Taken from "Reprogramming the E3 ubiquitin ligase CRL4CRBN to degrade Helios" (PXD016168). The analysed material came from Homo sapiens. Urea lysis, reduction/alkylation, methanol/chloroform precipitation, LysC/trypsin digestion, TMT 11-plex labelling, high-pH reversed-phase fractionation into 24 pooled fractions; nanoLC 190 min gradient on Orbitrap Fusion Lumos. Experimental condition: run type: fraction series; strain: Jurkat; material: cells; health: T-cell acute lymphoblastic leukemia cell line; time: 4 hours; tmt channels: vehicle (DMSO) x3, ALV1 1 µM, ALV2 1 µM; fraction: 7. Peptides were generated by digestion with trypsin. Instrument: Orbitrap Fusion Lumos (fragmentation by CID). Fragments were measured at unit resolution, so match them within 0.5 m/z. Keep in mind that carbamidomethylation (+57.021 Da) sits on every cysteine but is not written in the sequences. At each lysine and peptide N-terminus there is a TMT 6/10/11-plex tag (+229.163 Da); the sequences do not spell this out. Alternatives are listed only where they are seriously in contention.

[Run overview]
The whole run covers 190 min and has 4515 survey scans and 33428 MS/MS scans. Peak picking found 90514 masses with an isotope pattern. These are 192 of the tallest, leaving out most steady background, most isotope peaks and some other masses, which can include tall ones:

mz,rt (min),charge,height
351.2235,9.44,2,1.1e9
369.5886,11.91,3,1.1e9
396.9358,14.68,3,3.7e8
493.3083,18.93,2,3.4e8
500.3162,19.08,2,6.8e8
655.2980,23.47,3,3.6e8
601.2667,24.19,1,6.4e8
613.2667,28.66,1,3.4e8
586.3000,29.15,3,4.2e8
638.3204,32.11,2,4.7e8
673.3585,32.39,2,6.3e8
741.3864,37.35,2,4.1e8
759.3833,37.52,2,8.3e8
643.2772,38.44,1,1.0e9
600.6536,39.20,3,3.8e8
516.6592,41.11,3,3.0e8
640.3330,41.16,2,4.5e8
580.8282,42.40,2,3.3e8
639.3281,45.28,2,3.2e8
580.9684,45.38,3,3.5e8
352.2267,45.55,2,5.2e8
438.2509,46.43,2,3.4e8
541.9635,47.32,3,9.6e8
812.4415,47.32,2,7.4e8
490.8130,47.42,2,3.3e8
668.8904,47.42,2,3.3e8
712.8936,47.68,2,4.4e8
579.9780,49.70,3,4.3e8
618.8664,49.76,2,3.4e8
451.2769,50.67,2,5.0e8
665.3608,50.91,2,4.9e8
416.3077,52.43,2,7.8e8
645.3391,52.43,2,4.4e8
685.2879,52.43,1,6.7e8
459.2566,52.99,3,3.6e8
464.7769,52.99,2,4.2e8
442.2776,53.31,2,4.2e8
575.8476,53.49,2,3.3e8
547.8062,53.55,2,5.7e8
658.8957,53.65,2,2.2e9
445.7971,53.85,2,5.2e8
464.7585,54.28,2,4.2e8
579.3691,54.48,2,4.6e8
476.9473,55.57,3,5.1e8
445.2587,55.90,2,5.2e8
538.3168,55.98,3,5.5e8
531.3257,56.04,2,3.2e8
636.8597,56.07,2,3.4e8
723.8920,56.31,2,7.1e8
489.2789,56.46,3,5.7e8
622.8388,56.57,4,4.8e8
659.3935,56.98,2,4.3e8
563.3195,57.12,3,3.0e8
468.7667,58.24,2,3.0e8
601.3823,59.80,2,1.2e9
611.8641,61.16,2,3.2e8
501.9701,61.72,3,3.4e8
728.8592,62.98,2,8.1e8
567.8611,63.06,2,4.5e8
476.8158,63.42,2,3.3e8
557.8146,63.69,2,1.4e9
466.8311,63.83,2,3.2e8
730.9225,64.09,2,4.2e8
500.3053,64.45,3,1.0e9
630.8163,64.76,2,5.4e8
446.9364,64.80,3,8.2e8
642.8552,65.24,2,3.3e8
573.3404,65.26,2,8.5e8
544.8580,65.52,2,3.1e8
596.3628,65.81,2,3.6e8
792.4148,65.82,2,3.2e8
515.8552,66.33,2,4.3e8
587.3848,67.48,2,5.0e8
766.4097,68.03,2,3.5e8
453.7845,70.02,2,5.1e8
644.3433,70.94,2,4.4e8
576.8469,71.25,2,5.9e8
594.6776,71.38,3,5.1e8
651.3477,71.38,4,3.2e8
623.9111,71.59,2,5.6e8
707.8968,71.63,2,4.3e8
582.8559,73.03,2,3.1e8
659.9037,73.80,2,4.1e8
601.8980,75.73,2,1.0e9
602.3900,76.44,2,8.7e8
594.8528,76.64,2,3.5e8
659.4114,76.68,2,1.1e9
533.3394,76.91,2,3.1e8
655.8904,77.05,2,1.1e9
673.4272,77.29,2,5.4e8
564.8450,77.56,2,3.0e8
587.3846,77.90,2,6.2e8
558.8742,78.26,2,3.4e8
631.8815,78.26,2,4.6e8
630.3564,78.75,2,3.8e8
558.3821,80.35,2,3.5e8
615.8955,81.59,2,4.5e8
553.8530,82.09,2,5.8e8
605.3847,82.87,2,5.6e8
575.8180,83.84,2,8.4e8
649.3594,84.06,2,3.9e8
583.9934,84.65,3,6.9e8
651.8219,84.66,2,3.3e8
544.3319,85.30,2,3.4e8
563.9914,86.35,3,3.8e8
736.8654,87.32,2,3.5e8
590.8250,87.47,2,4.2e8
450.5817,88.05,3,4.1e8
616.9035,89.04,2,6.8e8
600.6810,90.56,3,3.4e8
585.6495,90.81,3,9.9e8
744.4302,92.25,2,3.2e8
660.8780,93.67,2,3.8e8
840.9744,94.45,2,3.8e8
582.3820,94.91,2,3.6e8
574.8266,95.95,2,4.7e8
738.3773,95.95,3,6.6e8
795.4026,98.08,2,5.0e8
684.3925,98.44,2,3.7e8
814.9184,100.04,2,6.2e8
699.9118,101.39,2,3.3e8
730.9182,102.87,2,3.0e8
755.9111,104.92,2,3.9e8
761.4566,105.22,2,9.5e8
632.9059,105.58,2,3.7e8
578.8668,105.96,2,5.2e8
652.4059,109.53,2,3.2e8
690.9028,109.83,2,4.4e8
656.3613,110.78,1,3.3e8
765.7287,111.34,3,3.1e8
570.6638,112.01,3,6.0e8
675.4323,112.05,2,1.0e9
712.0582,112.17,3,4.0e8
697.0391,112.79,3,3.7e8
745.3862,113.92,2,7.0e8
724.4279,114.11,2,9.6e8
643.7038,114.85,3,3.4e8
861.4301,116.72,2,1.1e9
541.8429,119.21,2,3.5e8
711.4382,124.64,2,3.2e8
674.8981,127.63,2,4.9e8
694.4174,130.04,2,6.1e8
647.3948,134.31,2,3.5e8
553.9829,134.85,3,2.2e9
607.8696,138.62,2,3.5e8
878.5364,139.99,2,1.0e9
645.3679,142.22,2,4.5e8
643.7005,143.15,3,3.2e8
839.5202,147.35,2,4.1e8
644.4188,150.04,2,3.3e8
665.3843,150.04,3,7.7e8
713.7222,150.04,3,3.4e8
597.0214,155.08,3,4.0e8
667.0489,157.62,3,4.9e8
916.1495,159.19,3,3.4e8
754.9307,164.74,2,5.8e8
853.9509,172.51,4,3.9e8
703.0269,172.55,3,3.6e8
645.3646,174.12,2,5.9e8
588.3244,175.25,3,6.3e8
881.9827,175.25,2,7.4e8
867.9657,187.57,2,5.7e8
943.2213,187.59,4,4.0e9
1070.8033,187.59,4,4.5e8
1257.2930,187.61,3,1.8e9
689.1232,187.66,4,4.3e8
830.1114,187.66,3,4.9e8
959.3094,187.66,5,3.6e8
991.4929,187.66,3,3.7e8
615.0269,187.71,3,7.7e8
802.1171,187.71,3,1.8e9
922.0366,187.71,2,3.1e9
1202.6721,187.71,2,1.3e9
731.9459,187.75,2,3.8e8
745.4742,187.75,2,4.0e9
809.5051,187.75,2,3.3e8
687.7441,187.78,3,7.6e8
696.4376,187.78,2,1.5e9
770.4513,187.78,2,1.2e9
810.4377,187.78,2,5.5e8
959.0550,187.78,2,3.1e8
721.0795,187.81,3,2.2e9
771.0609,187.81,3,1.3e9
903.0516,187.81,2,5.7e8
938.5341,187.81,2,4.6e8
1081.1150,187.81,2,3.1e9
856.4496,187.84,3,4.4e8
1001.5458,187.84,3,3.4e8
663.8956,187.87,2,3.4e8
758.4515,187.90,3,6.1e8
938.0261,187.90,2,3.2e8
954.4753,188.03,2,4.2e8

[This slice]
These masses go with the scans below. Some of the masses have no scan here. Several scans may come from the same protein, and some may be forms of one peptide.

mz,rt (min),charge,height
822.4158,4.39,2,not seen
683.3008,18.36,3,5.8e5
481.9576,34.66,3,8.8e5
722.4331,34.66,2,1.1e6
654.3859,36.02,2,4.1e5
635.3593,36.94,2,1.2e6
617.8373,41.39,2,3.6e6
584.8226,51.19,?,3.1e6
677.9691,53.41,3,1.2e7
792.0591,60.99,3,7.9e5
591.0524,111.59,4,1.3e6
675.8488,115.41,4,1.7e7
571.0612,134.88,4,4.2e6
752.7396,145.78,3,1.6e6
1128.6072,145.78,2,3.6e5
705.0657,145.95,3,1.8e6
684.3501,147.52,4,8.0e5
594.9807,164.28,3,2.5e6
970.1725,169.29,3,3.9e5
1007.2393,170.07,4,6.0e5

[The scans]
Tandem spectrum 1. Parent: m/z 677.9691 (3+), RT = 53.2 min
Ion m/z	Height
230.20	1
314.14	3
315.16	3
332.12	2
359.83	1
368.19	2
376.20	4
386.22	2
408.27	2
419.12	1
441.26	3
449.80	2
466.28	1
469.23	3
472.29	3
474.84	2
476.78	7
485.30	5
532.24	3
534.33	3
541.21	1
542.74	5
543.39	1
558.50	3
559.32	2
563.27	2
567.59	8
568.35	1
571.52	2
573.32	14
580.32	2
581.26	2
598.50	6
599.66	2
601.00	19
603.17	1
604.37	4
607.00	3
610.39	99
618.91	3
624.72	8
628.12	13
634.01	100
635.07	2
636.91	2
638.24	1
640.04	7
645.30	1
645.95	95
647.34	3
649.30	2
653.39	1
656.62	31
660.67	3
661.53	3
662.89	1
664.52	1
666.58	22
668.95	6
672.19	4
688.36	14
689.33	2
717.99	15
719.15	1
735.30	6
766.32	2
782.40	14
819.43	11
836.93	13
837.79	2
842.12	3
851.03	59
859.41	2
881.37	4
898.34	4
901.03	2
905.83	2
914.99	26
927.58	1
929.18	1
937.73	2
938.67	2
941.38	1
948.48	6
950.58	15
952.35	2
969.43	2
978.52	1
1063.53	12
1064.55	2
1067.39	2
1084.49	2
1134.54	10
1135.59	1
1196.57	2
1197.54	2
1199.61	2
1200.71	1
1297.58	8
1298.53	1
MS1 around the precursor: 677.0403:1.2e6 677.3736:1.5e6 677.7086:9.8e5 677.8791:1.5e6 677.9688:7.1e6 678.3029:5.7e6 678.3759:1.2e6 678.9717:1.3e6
Putative IDs:
* LESEMEDAYHEHQAN (0.99)
Annotation:
- 469.23: y4
- 735.30: y6 +HE
- 368.19: y6²⁺
- 898.34: y7 +Y
- 969.43: y8 +A
- 485.30: y8²⁺
- 1084.49: y9 +D
- 542.74: y9²⁺
- 472.29: b2 +LE
- 688.36: b4 +SE
- 819.43: b5 +M
- 948.48: b6 +E
- 1063.53: b7 +D
- 532.24: b7²⁺
- 1134.54: b8 +A
- 1297.58: b9 +Y
- 717.99: b10²⁺ +H
- 782.40: b11²⁺ +E
- 851.03: b12²⁺ +H
- 914.99: b13²⁺ +Q
- 610.39: b13³⁺
- 950.58: b14²⁺ +A
- 634.01: b14³⁺
- 314.14: y3-H2O
- 581.26: y5-NH3
- 881.37: y7-NH3
- 689.33: b4 isotope
- 1064.55: b7 isotope
- 1135.59: b8 isotope
- 1298.53: b9 isotope

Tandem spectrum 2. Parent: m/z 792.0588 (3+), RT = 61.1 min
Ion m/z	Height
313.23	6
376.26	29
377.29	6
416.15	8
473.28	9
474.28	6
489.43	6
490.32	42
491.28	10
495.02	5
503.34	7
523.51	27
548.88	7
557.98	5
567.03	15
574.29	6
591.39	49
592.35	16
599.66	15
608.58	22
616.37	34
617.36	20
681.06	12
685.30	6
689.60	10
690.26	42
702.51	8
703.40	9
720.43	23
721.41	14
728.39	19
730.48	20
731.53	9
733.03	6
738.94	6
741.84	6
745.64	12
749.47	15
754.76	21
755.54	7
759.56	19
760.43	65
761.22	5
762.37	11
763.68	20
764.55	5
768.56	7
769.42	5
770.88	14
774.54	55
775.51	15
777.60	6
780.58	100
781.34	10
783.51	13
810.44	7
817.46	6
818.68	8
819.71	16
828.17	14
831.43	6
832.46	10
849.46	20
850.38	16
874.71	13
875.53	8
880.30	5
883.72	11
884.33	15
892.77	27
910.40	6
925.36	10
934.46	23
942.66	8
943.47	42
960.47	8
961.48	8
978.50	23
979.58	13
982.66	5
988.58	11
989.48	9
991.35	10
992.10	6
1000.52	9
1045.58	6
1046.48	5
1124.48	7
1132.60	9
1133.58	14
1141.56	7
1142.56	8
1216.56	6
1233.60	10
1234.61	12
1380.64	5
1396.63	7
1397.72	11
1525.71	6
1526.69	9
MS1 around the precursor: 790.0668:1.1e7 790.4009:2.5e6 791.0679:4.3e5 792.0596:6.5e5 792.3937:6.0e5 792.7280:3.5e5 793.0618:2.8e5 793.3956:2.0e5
Putative IDs:
* CLINSGNGSTYEEETNK (0.99)
Annotation:
- 376.26: y1 +K
- 490.32: y2 +N
- 591.39: y3 +T
- 720.43: y4 +E
- 849.46: y5 +E
- 978.50: y6 +E
- 1141.56: y7 +Y
- 503.34: b2 +CL
- 616.37: b3 +I
- 730.48: b4 +N
- 817.46: b5 +S
- 988.58: b7 +GN
- 1045.58: b8 +G
- 523.51: b8²⁺
- 1132.60: b9 +S
- 567.03: b9²⁺
- 1233.60: b10 +T
- 1396.63: b11 +Y
- 1525.71: b12 +E
- 763.68: b12²⁺
- 828.17: b13²⁺ +E
- 473.28: y2-NH3
- 574.29: y3-NH3
- 703.40: y4-NH3
- 831.43: y5-H2O
- 832.46: y5-NH3
- 1124.48: y7-NH3
- 741.84: y11-H2O²⁺
- 557.98: b9-H2O²⁺
- 1216.56: b10-NH3
- 377.29: y1 isotope
- 491.28: y2 isotope
- 592.35: y3 isotope
- 721.41: y4 isotope
- 731.53: b4 isotope
- 979.58: y6 isotope

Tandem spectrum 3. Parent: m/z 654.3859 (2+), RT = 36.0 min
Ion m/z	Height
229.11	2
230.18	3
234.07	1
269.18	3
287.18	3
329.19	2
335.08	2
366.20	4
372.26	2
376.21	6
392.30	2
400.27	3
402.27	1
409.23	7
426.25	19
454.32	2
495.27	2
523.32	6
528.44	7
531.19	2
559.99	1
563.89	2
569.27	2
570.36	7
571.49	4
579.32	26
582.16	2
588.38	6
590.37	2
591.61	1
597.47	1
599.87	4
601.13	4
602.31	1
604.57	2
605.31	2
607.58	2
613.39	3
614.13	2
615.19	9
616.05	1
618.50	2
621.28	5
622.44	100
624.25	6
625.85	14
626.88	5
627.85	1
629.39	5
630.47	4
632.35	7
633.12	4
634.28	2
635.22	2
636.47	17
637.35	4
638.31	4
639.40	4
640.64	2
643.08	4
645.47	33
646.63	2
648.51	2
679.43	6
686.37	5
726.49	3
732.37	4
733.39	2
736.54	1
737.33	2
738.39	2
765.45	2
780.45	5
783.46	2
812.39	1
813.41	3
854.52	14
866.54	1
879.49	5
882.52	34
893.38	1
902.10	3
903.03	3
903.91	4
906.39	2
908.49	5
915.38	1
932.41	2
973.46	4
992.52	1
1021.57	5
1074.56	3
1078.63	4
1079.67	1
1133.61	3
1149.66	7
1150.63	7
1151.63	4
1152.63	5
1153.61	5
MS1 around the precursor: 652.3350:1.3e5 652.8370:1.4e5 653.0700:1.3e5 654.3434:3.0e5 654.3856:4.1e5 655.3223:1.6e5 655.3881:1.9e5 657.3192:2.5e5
Putative IDs:
* GLQTGPVPPGR (0.99)
Annotation:
- 426.25: y4
- 622.44: y6 +PV
- 679.43: y7 +G
- 780.45: y8 +T
- 908.49: y9 +Q
- 1021.57: y10 +L
- 287.18: b1 +G
- 400.27: b2 +L
- 528.44: b3 +Q
- 629.39: b4 +T
- 686.37: b5 +G
- 882.52: b7 +PV
- 1133.61: b10 +PPG
- 409.23: y4-NH3
- 765.45: b6-H2O
- 372.26: a2
- 854.52: a7
- 645.47: p-H2O²⁺

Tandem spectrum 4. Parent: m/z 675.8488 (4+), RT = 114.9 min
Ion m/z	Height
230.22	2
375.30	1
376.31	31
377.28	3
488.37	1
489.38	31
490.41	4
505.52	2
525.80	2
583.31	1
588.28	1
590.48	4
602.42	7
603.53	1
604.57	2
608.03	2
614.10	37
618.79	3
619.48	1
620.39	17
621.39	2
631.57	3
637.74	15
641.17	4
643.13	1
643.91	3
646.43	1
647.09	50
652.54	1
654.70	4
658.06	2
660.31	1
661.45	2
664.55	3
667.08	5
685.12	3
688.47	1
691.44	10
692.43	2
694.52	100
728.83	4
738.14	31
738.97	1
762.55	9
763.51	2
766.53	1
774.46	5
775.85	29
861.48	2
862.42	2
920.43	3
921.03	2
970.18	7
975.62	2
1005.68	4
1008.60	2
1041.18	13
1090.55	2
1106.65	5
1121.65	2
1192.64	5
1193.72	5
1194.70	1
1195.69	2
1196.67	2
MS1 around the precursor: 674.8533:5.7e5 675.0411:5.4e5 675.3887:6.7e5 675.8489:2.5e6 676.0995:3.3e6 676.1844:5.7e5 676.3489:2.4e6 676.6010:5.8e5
Putative IDs:
* ATGEADVHFETHEDAVAAMLK (0.99)
Annotation:
- 376.31: y1 +K
- 489.38: y2 +L
- 620.39: y3 +M
- 691.44: y4 +A
- 762.55: y5 +A
- 1121.65: y18²⁺
- 774.46: b6
- 643.91: b10²⁺
- 694.52: b11²⁺ +T
- 920.43: b15²⁺
- 614.10: b15³⁺
- 970.18: b16²⁺ +V
- 647.09: b16³⁺
- 1005.68: b17²⁺ +A
- 1041.18: b18²⁺ +A
- 1106.65: b19²⁺ +M
- 738.14: b19³⁺
- 775.85: b20³⁺ +L
- 602.42: y3-H2O
- 377.28: y1 isotope
- 490.41: y2 isotope
- 603.53: y3-H2O isotope
- 621.39: y3 isotope
- 692.43: y4 isotope
- 763.51: y5 isotope

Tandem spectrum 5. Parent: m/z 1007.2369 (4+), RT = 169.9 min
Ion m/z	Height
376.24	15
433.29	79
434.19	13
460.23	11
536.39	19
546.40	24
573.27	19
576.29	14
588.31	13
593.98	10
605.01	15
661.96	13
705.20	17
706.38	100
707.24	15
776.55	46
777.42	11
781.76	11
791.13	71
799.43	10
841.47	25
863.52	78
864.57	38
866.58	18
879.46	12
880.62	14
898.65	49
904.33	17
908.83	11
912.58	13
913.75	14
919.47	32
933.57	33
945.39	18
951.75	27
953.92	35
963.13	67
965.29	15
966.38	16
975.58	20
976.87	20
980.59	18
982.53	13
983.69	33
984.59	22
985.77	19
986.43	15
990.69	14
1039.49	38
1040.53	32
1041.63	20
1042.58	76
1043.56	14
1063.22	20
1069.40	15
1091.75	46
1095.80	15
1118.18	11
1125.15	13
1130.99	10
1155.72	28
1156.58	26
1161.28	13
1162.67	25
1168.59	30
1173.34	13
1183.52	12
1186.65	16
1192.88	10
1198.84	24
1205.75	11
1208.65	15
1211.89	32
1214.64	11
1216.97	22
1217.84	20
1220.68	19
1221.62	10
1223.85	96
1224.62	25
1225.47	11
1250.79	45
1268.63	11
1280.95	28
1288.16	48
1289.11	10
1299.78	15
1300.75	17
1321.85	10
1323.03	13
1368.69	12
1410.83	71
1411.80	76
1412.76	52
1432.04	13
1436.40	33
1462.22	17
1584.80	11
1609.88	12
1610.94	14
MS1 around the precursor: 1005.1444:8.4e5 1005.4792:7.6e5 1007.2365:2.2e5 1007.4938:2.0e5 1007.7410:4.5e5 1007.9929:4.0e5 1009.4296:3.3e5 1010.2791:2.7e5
Putative IDs:
* FQASISPPELGETEEGSIENTPSQIDSSCCIGK (0.99)
Annotation:
- 376.24: y1 +K
- 433.29: y2 +G
- 546.40: y3 +I
- 706.38: y4 +C
- 866.58: y5 +C
- 1040.53: y7 +SS
- 1268.63: y9 +ID
- 791.13: y12²⁺ +PSQ
- 841.47: y13²⁺ +T
- 898.65: y14²⁺ +N
- 963.13: y15²⁺ +E
- 1063.22: y17²⁺ +SI
- 1091.75: y18²⁺ +G
- 1220.68: y20²⁺ +EE
- 576.29: b3 +FQA
- 776.55: b5 +SI
- 863.52: b6 +S
- 1186.65: b9 +PPE
- 1299.78: b10 +L
- 951.75: b16²⁺
- 1173.34: b20²⁺
- 1223.85: b21²⁺ +T
- 1436.40: b25²⁺
- 1042.58: b18-H2O²⁺
- 1214.64: b21-H2O²⁺
- 434.19: y2 isotope
- 707.24: y4 isotope
- 777.42: b5 isotope
- 864.57: b6 isotope
- 1041.63: y7 isotope

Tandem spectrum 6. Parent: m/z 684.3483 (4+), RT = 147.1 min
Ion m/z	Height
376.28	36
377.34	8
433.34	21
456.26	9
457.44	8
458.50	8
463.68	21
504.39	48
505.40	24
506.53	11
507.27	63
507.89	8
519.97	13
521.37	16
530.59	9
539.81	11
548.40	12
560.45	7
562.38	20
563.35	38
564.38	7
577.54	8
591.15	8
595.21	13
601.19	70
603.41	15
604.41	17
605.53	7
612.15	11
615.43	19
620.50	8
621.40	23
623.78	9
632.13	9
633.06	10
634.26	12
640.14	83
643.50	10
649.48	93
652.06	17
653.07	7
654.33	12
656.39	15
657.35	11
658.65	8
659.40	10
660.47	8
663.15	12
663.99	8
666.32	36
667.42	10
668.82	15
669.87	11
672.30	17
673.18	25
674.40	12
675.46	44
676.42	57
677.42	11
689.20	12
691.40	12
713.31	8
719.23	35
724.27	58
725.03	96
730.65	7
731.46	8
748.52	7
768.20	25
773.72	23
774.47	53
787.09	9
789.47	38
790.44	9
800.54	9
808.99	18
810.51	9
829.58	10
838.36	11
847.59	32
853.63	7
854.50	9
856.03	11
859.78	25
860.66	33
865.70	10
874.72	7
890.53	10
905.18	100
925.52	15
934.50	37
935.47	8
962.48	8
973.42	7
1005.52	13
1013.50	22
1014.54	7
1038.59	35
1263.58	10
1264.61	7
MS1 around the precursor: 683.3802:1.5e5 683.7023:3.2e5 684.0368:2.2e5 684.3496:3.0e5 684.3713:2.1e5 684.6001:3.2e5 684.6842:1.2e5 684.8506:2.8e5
Putative IDs: unidentified

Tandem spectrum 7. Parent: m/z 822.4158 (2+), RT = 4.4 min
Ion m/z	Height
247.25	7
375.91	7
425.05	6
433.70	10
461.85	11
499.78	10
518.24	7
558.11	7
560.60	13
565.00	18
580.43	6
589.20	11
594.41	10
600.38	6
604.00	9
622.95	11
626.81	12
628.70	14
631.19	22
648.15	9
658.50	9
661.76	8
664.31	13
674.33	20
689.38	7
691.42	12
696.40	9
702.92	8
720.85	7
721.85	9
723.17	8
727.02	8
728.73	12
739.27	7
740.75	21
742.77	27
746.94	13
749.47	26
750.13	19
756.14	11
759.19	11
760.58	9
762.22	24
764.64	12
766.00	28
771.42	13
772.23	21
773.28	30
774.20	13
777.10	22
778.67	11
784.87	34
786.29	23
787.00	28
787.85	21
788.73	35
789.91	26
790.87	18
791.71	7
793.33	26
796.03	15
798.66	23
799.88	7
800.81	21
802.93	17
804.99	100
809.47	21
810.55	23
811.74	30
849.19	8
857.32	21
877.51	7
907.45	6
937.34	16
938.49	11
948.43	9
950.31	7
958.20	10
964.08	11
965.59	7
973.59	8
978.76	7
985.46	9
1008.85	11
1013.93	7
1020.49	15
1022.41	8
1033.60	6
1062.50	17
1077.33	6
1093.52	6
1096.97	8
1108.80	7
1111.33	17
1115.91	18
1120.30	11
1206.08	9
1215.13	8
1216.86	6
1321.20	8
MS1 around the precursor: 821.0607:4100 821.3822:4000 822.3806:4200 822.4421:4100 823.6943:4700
Putative IDs: unidentified

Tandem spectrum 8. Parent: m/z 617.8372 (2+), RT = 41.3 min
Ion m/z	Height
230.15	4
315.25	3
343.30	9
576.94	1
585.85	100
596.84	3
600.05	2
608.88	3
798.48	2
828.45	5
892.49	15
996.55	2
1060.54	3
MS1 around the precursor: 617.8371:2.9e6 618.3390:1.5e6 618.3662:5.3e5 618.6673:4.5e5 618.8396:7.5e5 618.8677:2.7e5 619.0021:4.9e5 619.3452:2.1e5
Putative IDs:
* LPSGTIM(ox)DR (0.90)
Annotation:
- 892.49: y8
- 343.30: b1 +L
- 798.48: b6
- 1060.54: b8 +M(ox)D
- 315.25: a1
- 608.88: p-H2O²⁺

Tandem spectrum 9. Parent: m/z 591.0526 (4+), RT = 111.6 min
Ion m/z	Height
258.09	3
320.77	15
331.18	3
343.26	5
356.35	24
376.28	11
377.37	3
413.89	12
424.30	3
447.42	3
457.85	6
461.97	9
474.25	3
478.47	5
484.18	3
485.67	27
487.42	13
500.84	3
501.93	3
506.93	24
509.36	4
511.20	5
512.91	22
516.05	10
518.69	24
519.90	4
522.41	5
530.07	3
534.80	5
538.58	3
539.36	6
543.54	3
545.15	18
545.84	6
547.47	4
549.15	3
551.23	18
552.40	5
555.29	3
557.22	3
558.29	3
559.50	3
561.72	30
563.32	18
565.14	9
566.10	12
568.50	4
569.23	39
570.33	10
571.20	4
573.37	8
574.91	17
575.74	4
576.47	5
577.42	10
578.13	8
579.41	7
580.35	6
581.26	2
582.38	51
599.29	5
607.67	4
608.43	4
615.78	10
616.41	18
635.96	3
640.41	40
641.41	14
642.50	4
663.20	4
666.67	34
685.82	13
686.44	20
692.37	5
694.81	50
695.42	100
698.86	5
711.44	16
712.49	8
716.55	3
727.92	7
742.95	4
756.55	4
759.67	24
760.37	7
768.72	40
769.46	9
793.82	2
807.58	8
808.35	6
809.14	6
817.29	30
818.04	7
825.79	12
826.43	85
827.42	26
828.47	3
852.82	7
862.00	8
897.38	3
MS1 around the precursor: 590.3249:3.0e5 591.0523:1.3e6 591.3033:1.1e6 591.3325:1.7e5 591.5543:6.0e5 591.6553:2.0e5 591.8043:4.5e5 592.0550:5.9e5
Putative IDs:
* LPEAADFGTTSSLHFVHM(ox)R (0.98)
Annotation:
- 558.29: y4
- 565.14: y9²⁺
- 615.78: y10²⁺ +T
- 666.67: y11²⁺ +T
- 694.81: y12²⁺ +G
- 768.72: y13²⁺ +F
- 825.79: y14²⁺ +D
- 574.91: y15³⁺ +A
- 343.26: b1 +L
- 569.23: b3 +PE
- 640.41: b4 +A
- 711.44: b5 +A
- 826.43: b6 +D
- 551.23: y14³⁺ or b3-H2O
- 570.33: b3 isotope
- 641.41: b4 isotope
- 712.49: b5 isotope
- 827.42: b6 isotope

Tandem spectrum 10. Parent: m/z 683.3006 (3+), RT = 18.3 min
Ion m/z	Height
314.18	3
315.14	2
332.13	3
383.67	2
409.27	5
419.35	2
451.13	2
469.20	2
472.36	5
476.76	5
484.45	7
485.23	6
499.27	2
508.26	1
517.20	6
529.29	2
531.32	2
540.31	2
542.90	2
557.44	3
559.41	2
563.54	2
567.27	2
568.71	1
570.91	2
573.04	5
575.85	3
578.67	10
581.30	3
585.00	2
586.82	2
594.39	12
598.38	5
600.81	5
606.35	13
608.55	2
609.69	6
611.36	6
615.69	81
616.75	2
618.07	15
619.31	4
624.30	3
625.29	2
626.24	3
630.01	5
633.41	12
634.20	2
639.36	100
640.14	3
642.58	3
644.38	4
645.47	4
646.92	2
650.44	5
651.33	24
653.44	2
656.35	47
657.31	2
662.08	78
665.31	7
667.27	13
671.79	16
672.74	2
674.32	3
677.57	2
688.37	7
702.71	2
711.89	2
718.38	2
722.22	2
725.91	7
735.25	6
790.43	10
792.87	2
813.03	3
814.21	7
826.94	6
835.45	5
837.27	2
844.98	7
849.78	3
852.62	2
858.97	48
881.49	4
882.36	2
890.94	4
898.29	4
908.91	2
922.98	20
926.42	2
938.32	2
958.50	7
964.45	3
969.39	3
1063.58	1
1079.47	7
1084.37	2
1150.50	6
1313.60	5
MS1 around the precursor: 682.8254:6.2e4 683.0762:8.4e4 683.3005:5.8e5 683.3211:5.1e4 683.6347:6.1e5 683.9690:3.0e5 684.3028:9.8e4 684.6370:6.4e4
Relative to scan 1, the neutral mass is about 15.99 Da heavier. Recurring here: that scan's b2, b4, y4, y6, y7, y8 and y9²⁺. Moved by the same mass: scan 1's b5 to 835.45, b6 to 964.45, b7 to 1079.47, b8 to 1150.50, b9 to 1313.60.
Putative IDs:
* LESEM(ox)EDAYHEHQAN (0.99)
Annotation:
- 332.13: y3 +QAN
- 469.20: y4 +H
- 735.25: y6 +HE
- 898.29: y7 +Y
- 969.39: y8 +A
- 542.90: y9²⁺ +D
- 472.36: b2 +LE
- 559.41: b3 +S
- 688.37: b4 +E
- 835.45: b5 +M(ox)
- 964.45: b6 +E
- 1079.47: b7 +D
- 1150.50: b8 +A
- 1313.60: b9 +Y
- 725.91: b10²⁺ +H
- 790.43: b11²⁺ +E
- 858.97: b12²⁺ +H
- 922.98: b13²⁺ +Q
- 615.69: b13³⁺
- 958.50: b14²⁺ +A
- 639.36: b14³⁺
- 671.79: y11-H2O²⁺
- 633.41: b14-H2O³⁺

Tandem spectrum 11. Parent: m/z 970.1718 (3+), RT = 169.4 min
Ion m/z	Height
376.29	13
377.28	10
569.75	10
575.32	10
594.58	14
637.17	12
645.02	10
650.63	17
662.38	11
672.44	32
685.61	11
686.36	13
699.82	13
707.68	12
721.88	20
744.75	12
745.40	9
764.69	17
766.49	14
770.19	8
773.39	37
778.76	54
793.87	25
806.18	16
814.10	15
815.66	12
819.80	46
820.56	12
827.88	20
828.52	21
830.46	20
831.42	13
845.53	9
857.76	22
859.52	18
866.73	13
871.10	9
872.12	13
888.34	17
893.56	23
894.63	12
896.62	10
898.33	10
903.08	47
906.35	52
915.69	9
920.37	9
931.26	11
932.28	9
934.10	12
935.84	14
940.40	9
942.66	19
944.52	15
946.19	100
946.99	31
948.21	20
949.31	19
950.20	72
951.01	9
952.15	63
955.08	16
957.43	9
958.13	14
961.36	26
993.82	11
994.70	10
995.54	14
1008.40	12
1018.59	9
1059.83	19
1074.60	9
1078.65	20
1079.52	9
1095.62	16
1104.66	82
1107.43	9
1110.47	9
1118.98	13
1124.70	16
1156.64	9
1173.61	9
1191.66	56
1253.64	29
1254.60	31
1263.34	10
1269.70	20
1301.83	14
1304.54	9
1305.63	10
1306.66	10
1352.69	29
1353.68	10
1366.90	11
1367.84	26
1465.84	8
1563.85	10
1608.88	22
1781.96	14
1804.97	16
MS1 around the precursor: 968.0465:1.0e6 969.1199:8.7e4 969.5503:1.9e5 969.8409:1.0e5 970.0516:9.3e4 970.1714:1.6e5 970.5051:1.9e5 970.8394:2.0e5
Putative IDs:
* GNSSSPAPAASITSM(ox)LSPSFTPTSVIR (0.99)
Annotation:
- 672.44: y6
- 773.39: y7 +T
- 1104.66: y10 +PSF
- 1191.66: y11 +S
- 770.19: y14²⁺ +SM(ox)L
- 1254.60: y25²⁺
- 662.38: b5
- 830.46: b7 +PA
- 1156.64: b11
- 1269.70: b12 +I
- 686.36: b13²⁺ +T
- 859.52: b16²⁺ +SM(ox)L
- 1804.97: b17 +S
- 903.08: b17²⁺
- 1367.84: b26²⁺
- 1173.61: y11-H2O
- 1352.69: b13-H2O
- 793.87: b15-H2O²⁺
- 942.66: b18-H2O²⁺
- 575.32: b4 or y5
- 831.42: b7 isotope
- 1353.68: b13-H2O isotope

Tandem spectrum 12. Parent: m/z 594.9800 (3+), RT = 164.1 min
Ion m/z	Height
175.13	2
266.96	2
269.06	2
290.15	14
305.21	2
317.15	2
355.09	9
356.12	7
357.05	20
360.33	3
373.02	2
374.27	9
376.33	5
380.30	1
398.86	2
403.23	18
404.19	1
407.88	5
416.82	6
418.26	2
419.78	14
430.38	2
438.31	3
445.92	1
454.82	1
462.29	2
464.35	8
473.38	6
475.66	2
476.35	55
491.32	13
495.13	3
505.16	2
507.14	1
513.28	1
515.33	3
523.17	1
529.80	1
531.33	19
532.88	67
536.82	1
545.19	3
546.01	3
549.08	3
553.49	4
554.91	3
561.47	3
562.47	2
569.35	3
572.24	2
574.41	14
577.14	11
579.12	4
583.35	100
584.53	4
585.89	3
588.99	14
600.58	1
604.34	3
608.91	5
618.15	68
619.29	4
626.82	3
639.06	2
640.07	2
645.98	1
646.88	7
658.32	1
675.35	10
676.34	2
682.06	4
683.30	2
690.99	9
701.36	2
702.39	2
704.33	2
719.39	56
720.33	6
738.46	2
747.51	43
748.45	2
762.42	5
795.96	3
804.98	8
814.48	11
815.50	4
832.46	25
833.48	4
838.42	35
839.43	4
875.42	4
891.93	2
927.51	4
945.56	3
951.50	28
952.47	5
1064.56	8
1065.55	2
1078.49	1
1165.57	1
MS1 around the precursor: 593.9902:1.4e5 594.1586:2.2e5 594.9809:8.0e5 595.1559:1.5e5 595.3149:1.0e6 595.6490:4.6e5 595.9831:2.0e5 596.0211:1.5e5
Putative IDs:
* GDLCYLLTSQIDR (0.99)
Annotation:
- 290.15: y2 +DR
- 403.23: y3 +I
- 531.33: y4 +Q
- 719.39: y6 +TS
- 360.33: y6²⁺
- 832.46: y7 +L
- 416.82: y7²⁺
- 945.56: y8 +L
- 473.38: y8²⁺
- 554.91: y9²⁺ +Y
- 515.33: b3 +GDL
- 675.35: b4 +C
- 838.42: b5 +Y
- 419.78: b5²⁺
- 951.50: b6 +L
- 476.35: b6²⁺
- 1064.56: b7 +L
- 532.88: b7²⁺
- 583.35: b8²⁺ +T
- 690.99: b10²⁺ +SQ
- 747.51: b11²⁺ +I
- 804.98: b12²⁺ +D
- 701.36: y6-H2O
- 814.48: y7-H2O
- 927.51: y8-H2O
- 574.41: b8-H2O²⁺
- 795.96: b12-H2O²⁺
- 374.27: a2
- 618.15: y5 or b9-H2O²⁺
- 588.99: p-H2O³⁺
- 404.19: y3 isotope
- 676.34: b4 isotope
- 720.33: y6 isotope
- 815.50: y7-H2O isotope
- 833.48: y7 isotope
- 839.43: b5 isotope
- 952.47: b6 isotope
- 1065.55: b7 isotope

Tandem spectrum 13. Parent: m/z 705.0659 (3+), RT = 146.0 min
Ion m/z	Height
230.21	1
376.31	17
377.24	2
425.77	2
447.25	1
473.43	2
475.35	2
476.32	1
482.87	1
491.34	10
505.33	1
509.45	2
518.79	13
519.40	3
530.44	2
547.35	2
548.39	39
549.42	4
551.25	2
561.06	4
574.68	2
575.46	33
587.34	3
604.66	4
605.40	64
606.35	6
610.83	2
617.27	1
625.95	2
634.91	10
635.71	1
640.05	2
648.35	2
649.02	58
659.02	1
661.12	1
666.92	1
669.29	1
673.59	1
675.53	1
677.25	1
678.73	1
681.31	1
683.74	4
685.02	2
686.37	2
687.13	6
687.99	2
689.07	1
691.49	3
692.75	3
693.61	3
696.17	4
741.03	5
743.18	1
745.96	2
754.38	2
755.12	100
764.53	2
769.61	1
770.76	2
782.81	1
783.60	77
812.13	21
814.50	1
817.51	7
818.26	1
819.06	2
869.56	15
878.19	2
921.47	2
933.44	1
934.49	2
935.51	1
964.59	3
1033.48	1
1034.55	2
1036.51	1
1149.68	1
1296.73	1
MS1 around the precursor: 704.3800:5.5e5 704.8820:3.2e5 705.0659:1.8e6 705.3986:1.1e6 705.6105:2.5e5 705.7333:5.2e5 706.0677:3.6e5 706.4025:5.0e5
Putative IDs:
* HGINGAAADLFLVGGDK (0.99)
Annotation:
- 376.31: y1 +K
- 491.34: y2 +D
- 548.39: y3 +G
- 605.40: y4 +G
- 817.51: y6 +LV
- 964.59: y7 +F
- 518.79: b9²⁺
- 575.46: b10²⁺ +L
- 649.02: b11²⁺ +F
- 755.12: b13²⁺ +LV
- 783.60: b14²⁺ +G
- 812.13: b15²⁺ +G
- 869.56: b16²⁺ +D
- 587.34: y4-H2O
- 686.37: y5-H2O
- 519.40: b3-H2O
- 691.49: b5-NH3
- 640.05: b11-H2O²⁺
- 377.24: y1 isotope
- 549.42: y3 isotope
- 606.35: y4 isotope

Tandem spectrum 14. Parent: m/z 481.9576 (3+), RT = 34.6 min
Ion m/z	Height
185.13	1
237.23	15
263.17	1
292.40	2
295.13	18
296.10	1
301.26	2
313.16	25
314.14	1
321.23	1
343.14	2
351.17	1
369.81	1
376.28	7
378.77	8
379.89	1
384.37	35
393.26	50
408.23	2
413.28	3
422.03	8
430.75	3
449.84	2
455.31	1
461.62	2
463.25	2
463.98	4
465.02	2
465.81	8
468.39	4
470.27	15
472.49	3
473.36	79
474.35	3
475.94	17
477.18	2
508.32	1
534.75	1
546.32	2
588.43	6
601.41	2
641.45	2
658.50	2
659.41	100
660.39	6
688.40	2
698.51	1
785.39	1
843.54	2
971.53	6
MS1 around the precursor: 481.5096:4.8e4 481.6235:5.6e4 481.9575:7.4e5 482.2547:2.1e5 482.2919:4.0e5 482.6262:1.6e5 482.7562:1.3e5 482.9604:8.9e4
Putative IDs:
* ASGTLPSQPK (0.99)
Annotation:
- 376.28: y1 +K
- 473.36: y2 +P
- 237.23: y2²⁺
- 601.41: y3 +Q
- 688.40: y4 +S
- 393.26: y5²⁺ +P
- 301.26: b1 +A
- 546.32: b4 +SGT
- 659.41: b5 +L
- 378.77: b6²⁺ +P
- 971.53: b8 +SQ
- 384.37: y5-H2O²⁺
- 413.28: b7-H2O²⁺
- 475.94: p-H2O³⁺
- 474.35: y2 isotope
- 660.39: b5 isotope

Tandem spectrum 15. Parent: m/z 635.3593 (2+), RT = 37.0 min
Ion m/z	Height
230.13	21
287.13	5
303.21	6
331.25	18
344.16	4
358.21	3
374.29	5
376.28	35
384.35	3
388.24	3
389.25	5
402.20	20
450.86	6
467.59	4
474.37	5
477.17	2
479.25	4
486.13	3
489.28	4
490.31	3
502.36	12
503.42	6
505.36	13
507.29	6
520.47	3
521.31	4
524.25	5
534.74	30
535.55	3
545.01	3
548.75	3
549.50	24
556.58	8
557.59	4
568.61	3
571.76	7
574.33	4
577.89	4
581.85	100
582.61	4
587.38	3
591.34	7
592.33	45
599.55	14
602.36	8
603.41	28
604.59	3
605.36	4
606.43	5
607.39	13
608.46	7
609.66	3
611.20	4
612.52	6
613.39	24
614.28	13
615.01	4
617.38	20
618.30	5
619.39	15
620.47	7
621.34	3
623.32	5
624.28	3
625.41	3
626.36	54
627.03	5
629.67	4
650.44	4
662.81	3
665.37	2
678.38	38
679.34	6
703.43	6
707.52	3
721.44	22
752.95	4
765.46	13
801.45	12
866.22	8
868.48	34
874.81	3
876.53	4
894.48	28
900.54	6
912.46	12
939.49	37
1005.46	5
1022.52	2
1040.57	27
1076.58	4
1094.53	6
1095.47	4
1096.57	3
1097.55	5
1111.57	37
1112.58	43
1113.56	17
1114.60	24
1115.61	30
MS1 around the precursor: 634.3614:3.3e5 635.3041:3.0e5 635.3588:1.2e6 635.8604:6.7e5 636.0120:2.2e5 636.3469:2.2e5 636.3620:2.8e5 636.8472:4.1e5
Putative IDs:
* TAFESEK (0.99)
Annotation:
- 376.28: y1 +K
- 505.36: y2 +E
- 592.33: y3 +S
- 721.44: y4 +E
- 868.48: y5 +F
- 939.49: y6 +A
- 331.25: b1 +T
- 402.20: b2 +A
- 549.50: b3 +F
- 678.38: b4 +E
- 765.46: b5 +S
- 894.48: b6 +E
- 574.33: y3-H2O
- 703.43: y4-H2O
- 384.35: b2-H2O
- 876.53: b6-H2O
- 303.21: a1
- 374.29: a2
- 521.31: a3
- 626.36: p-H2O²⁺
- 679.34: b4 isotope

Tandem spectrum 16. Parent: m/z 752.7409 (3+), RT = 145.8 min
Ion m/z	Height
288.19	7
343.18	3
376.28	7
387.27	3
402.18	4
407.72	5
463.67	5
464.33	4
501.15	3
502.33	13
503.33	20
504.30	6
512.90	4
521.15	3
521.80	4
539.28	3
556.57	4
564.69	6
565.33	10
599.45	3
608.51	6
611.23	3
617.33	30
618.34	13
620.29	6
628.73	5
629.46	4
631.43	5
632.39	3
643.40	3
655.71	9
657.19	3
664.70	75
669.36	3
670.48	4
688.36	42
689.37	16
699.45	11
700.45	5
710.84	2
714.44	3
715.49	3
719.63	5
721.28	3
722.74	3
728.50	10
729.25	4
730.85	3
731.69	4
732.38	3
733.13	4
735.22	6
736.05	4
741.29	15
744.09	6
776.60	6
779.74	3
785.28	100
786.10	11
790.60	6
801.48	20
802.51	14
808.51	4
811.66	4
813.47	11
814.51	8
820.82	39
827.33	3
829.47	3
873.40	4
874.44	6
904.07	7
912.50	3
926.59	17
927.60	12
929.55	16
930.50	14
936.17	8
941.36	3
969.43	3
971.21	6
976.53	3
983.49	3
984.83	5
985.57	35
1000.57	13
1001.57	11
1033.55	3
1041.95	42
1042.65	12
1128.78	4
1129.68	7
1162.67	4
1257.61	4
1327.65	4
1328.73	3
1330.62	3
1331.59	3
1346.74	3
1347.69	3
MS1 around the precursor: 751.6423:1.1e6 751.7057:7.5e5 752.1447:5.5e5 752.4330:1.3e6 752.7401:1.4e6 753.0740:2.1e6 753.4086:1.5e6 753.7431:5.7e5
Putative IDs:
* ATTPVNIDSQAQLADDVLR (0.99)
Annotation:
- 288.19: y2 +LR
- 387.27: y3 +V
- 502.33: y4 +D
- 617.33: y5 +D
- 688.36: y6 +A
- 801.48: y7 +L
- 929.55: y8 +Q
- 1000.57: y9 +A
- 1330.62: y12 +DSQ
- 503.33: b3 +ATT
- 699.45: b5 +PV
- 813.47: b6 +N
- 926.59: b7 +I
- 1327.65: b11
- 664.70: b11²⁺
- 728.50: b12²⁺ +Q
- 785.28: b13²⁺ +L
- 820.82: b14²⁺ +A
- 1041.95: b18²⁺
- 912.50: y8-NH3
- 504.30: b3 isotope
- 618.34: y5 isotope
- 689.37: y6 isotope
- 700.45: b5 isotope
- 927.60: b7 isotope
- 1328.73: b11 isotope
- 1331.59: y12 isotope

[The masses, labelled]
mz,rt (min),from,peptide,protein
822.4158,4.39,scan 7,unassigned,-
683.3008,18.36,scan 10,LESEM(ox)EDAYHEHQAN,SFPQ
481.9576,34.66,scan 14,ASGTLPSQPK,EIF4ENIF1
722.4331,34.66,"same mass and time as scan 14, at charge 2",ASGTLPSQPK,EIF4ENIF1
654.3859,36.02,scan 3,GLQTGPVPPGR,GRSF1
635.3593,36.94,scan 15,TAFESEK,GRSF1
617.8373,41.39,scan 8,LPSGTIM(ox)DR,UBE4B
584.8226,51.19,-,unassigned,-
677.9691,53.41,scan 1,LESEMEDAYHEHQAN,SFPQ
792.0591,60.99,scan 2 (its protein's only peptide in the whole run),CLINSGNGSTYEEETNK,CCDC82 (rests on one peptide)
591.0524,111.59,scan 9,LPEAADFGTTSSLHFVHM(ox)R,GRSF1
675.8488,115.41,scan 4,ATGEADVHFETHEDAVAAMLK,GRSF1
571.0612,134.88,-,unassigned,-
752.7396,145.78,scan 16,ATTPVNIDSQAQLADDVLR,RGS12
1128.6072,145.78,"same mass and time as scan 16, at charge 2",ATTPVNIDSQAQLADDVLR,RGS12
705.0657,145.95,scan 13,HGINGAAADLFLVGGDK,RGS12
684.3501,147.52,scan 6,unassigned,-
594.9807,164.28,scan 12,GDLCYLLTSQIDR,SMCR8
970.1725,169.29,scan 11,GNSSSPAPAASITSM(ox)LSPSFTPTSVIR,EIF4ENIF1
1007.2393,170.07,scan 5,FQASISPPELGETEEGSIENTPSQIDSSCCIGK,SMCR8

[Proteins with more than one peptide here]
- Scans 3, 4, 9 and 15: 4 peptides of G-rich sequence factor 1 (GRSF1, Q12849). These scans cover residues 65-75, 370-376, 388-406 and 439-459 of its 480 residues.
- Scans 5 and 12: 2 peptides of Guanine nucleotide exchange protein SMCR8 (SMCR8, Q8TEV9). These scans cover residues 347-359 and 557-589 of its 937 residues.
- Scans 11 and 14: 2 peptides of Eukaryotic translation initiation factor 4E transporter (EIF4ENIF1, Q9NRA8). These scans cover residues 493-502 and 677-703 of its 985 residues.
- Scans 13 and 16: 2 peptides of Regulator of G-protein signaling 12 (RGS12, O14924). These scans cover residues 778-796 and 995-1011 of its 1447 residues.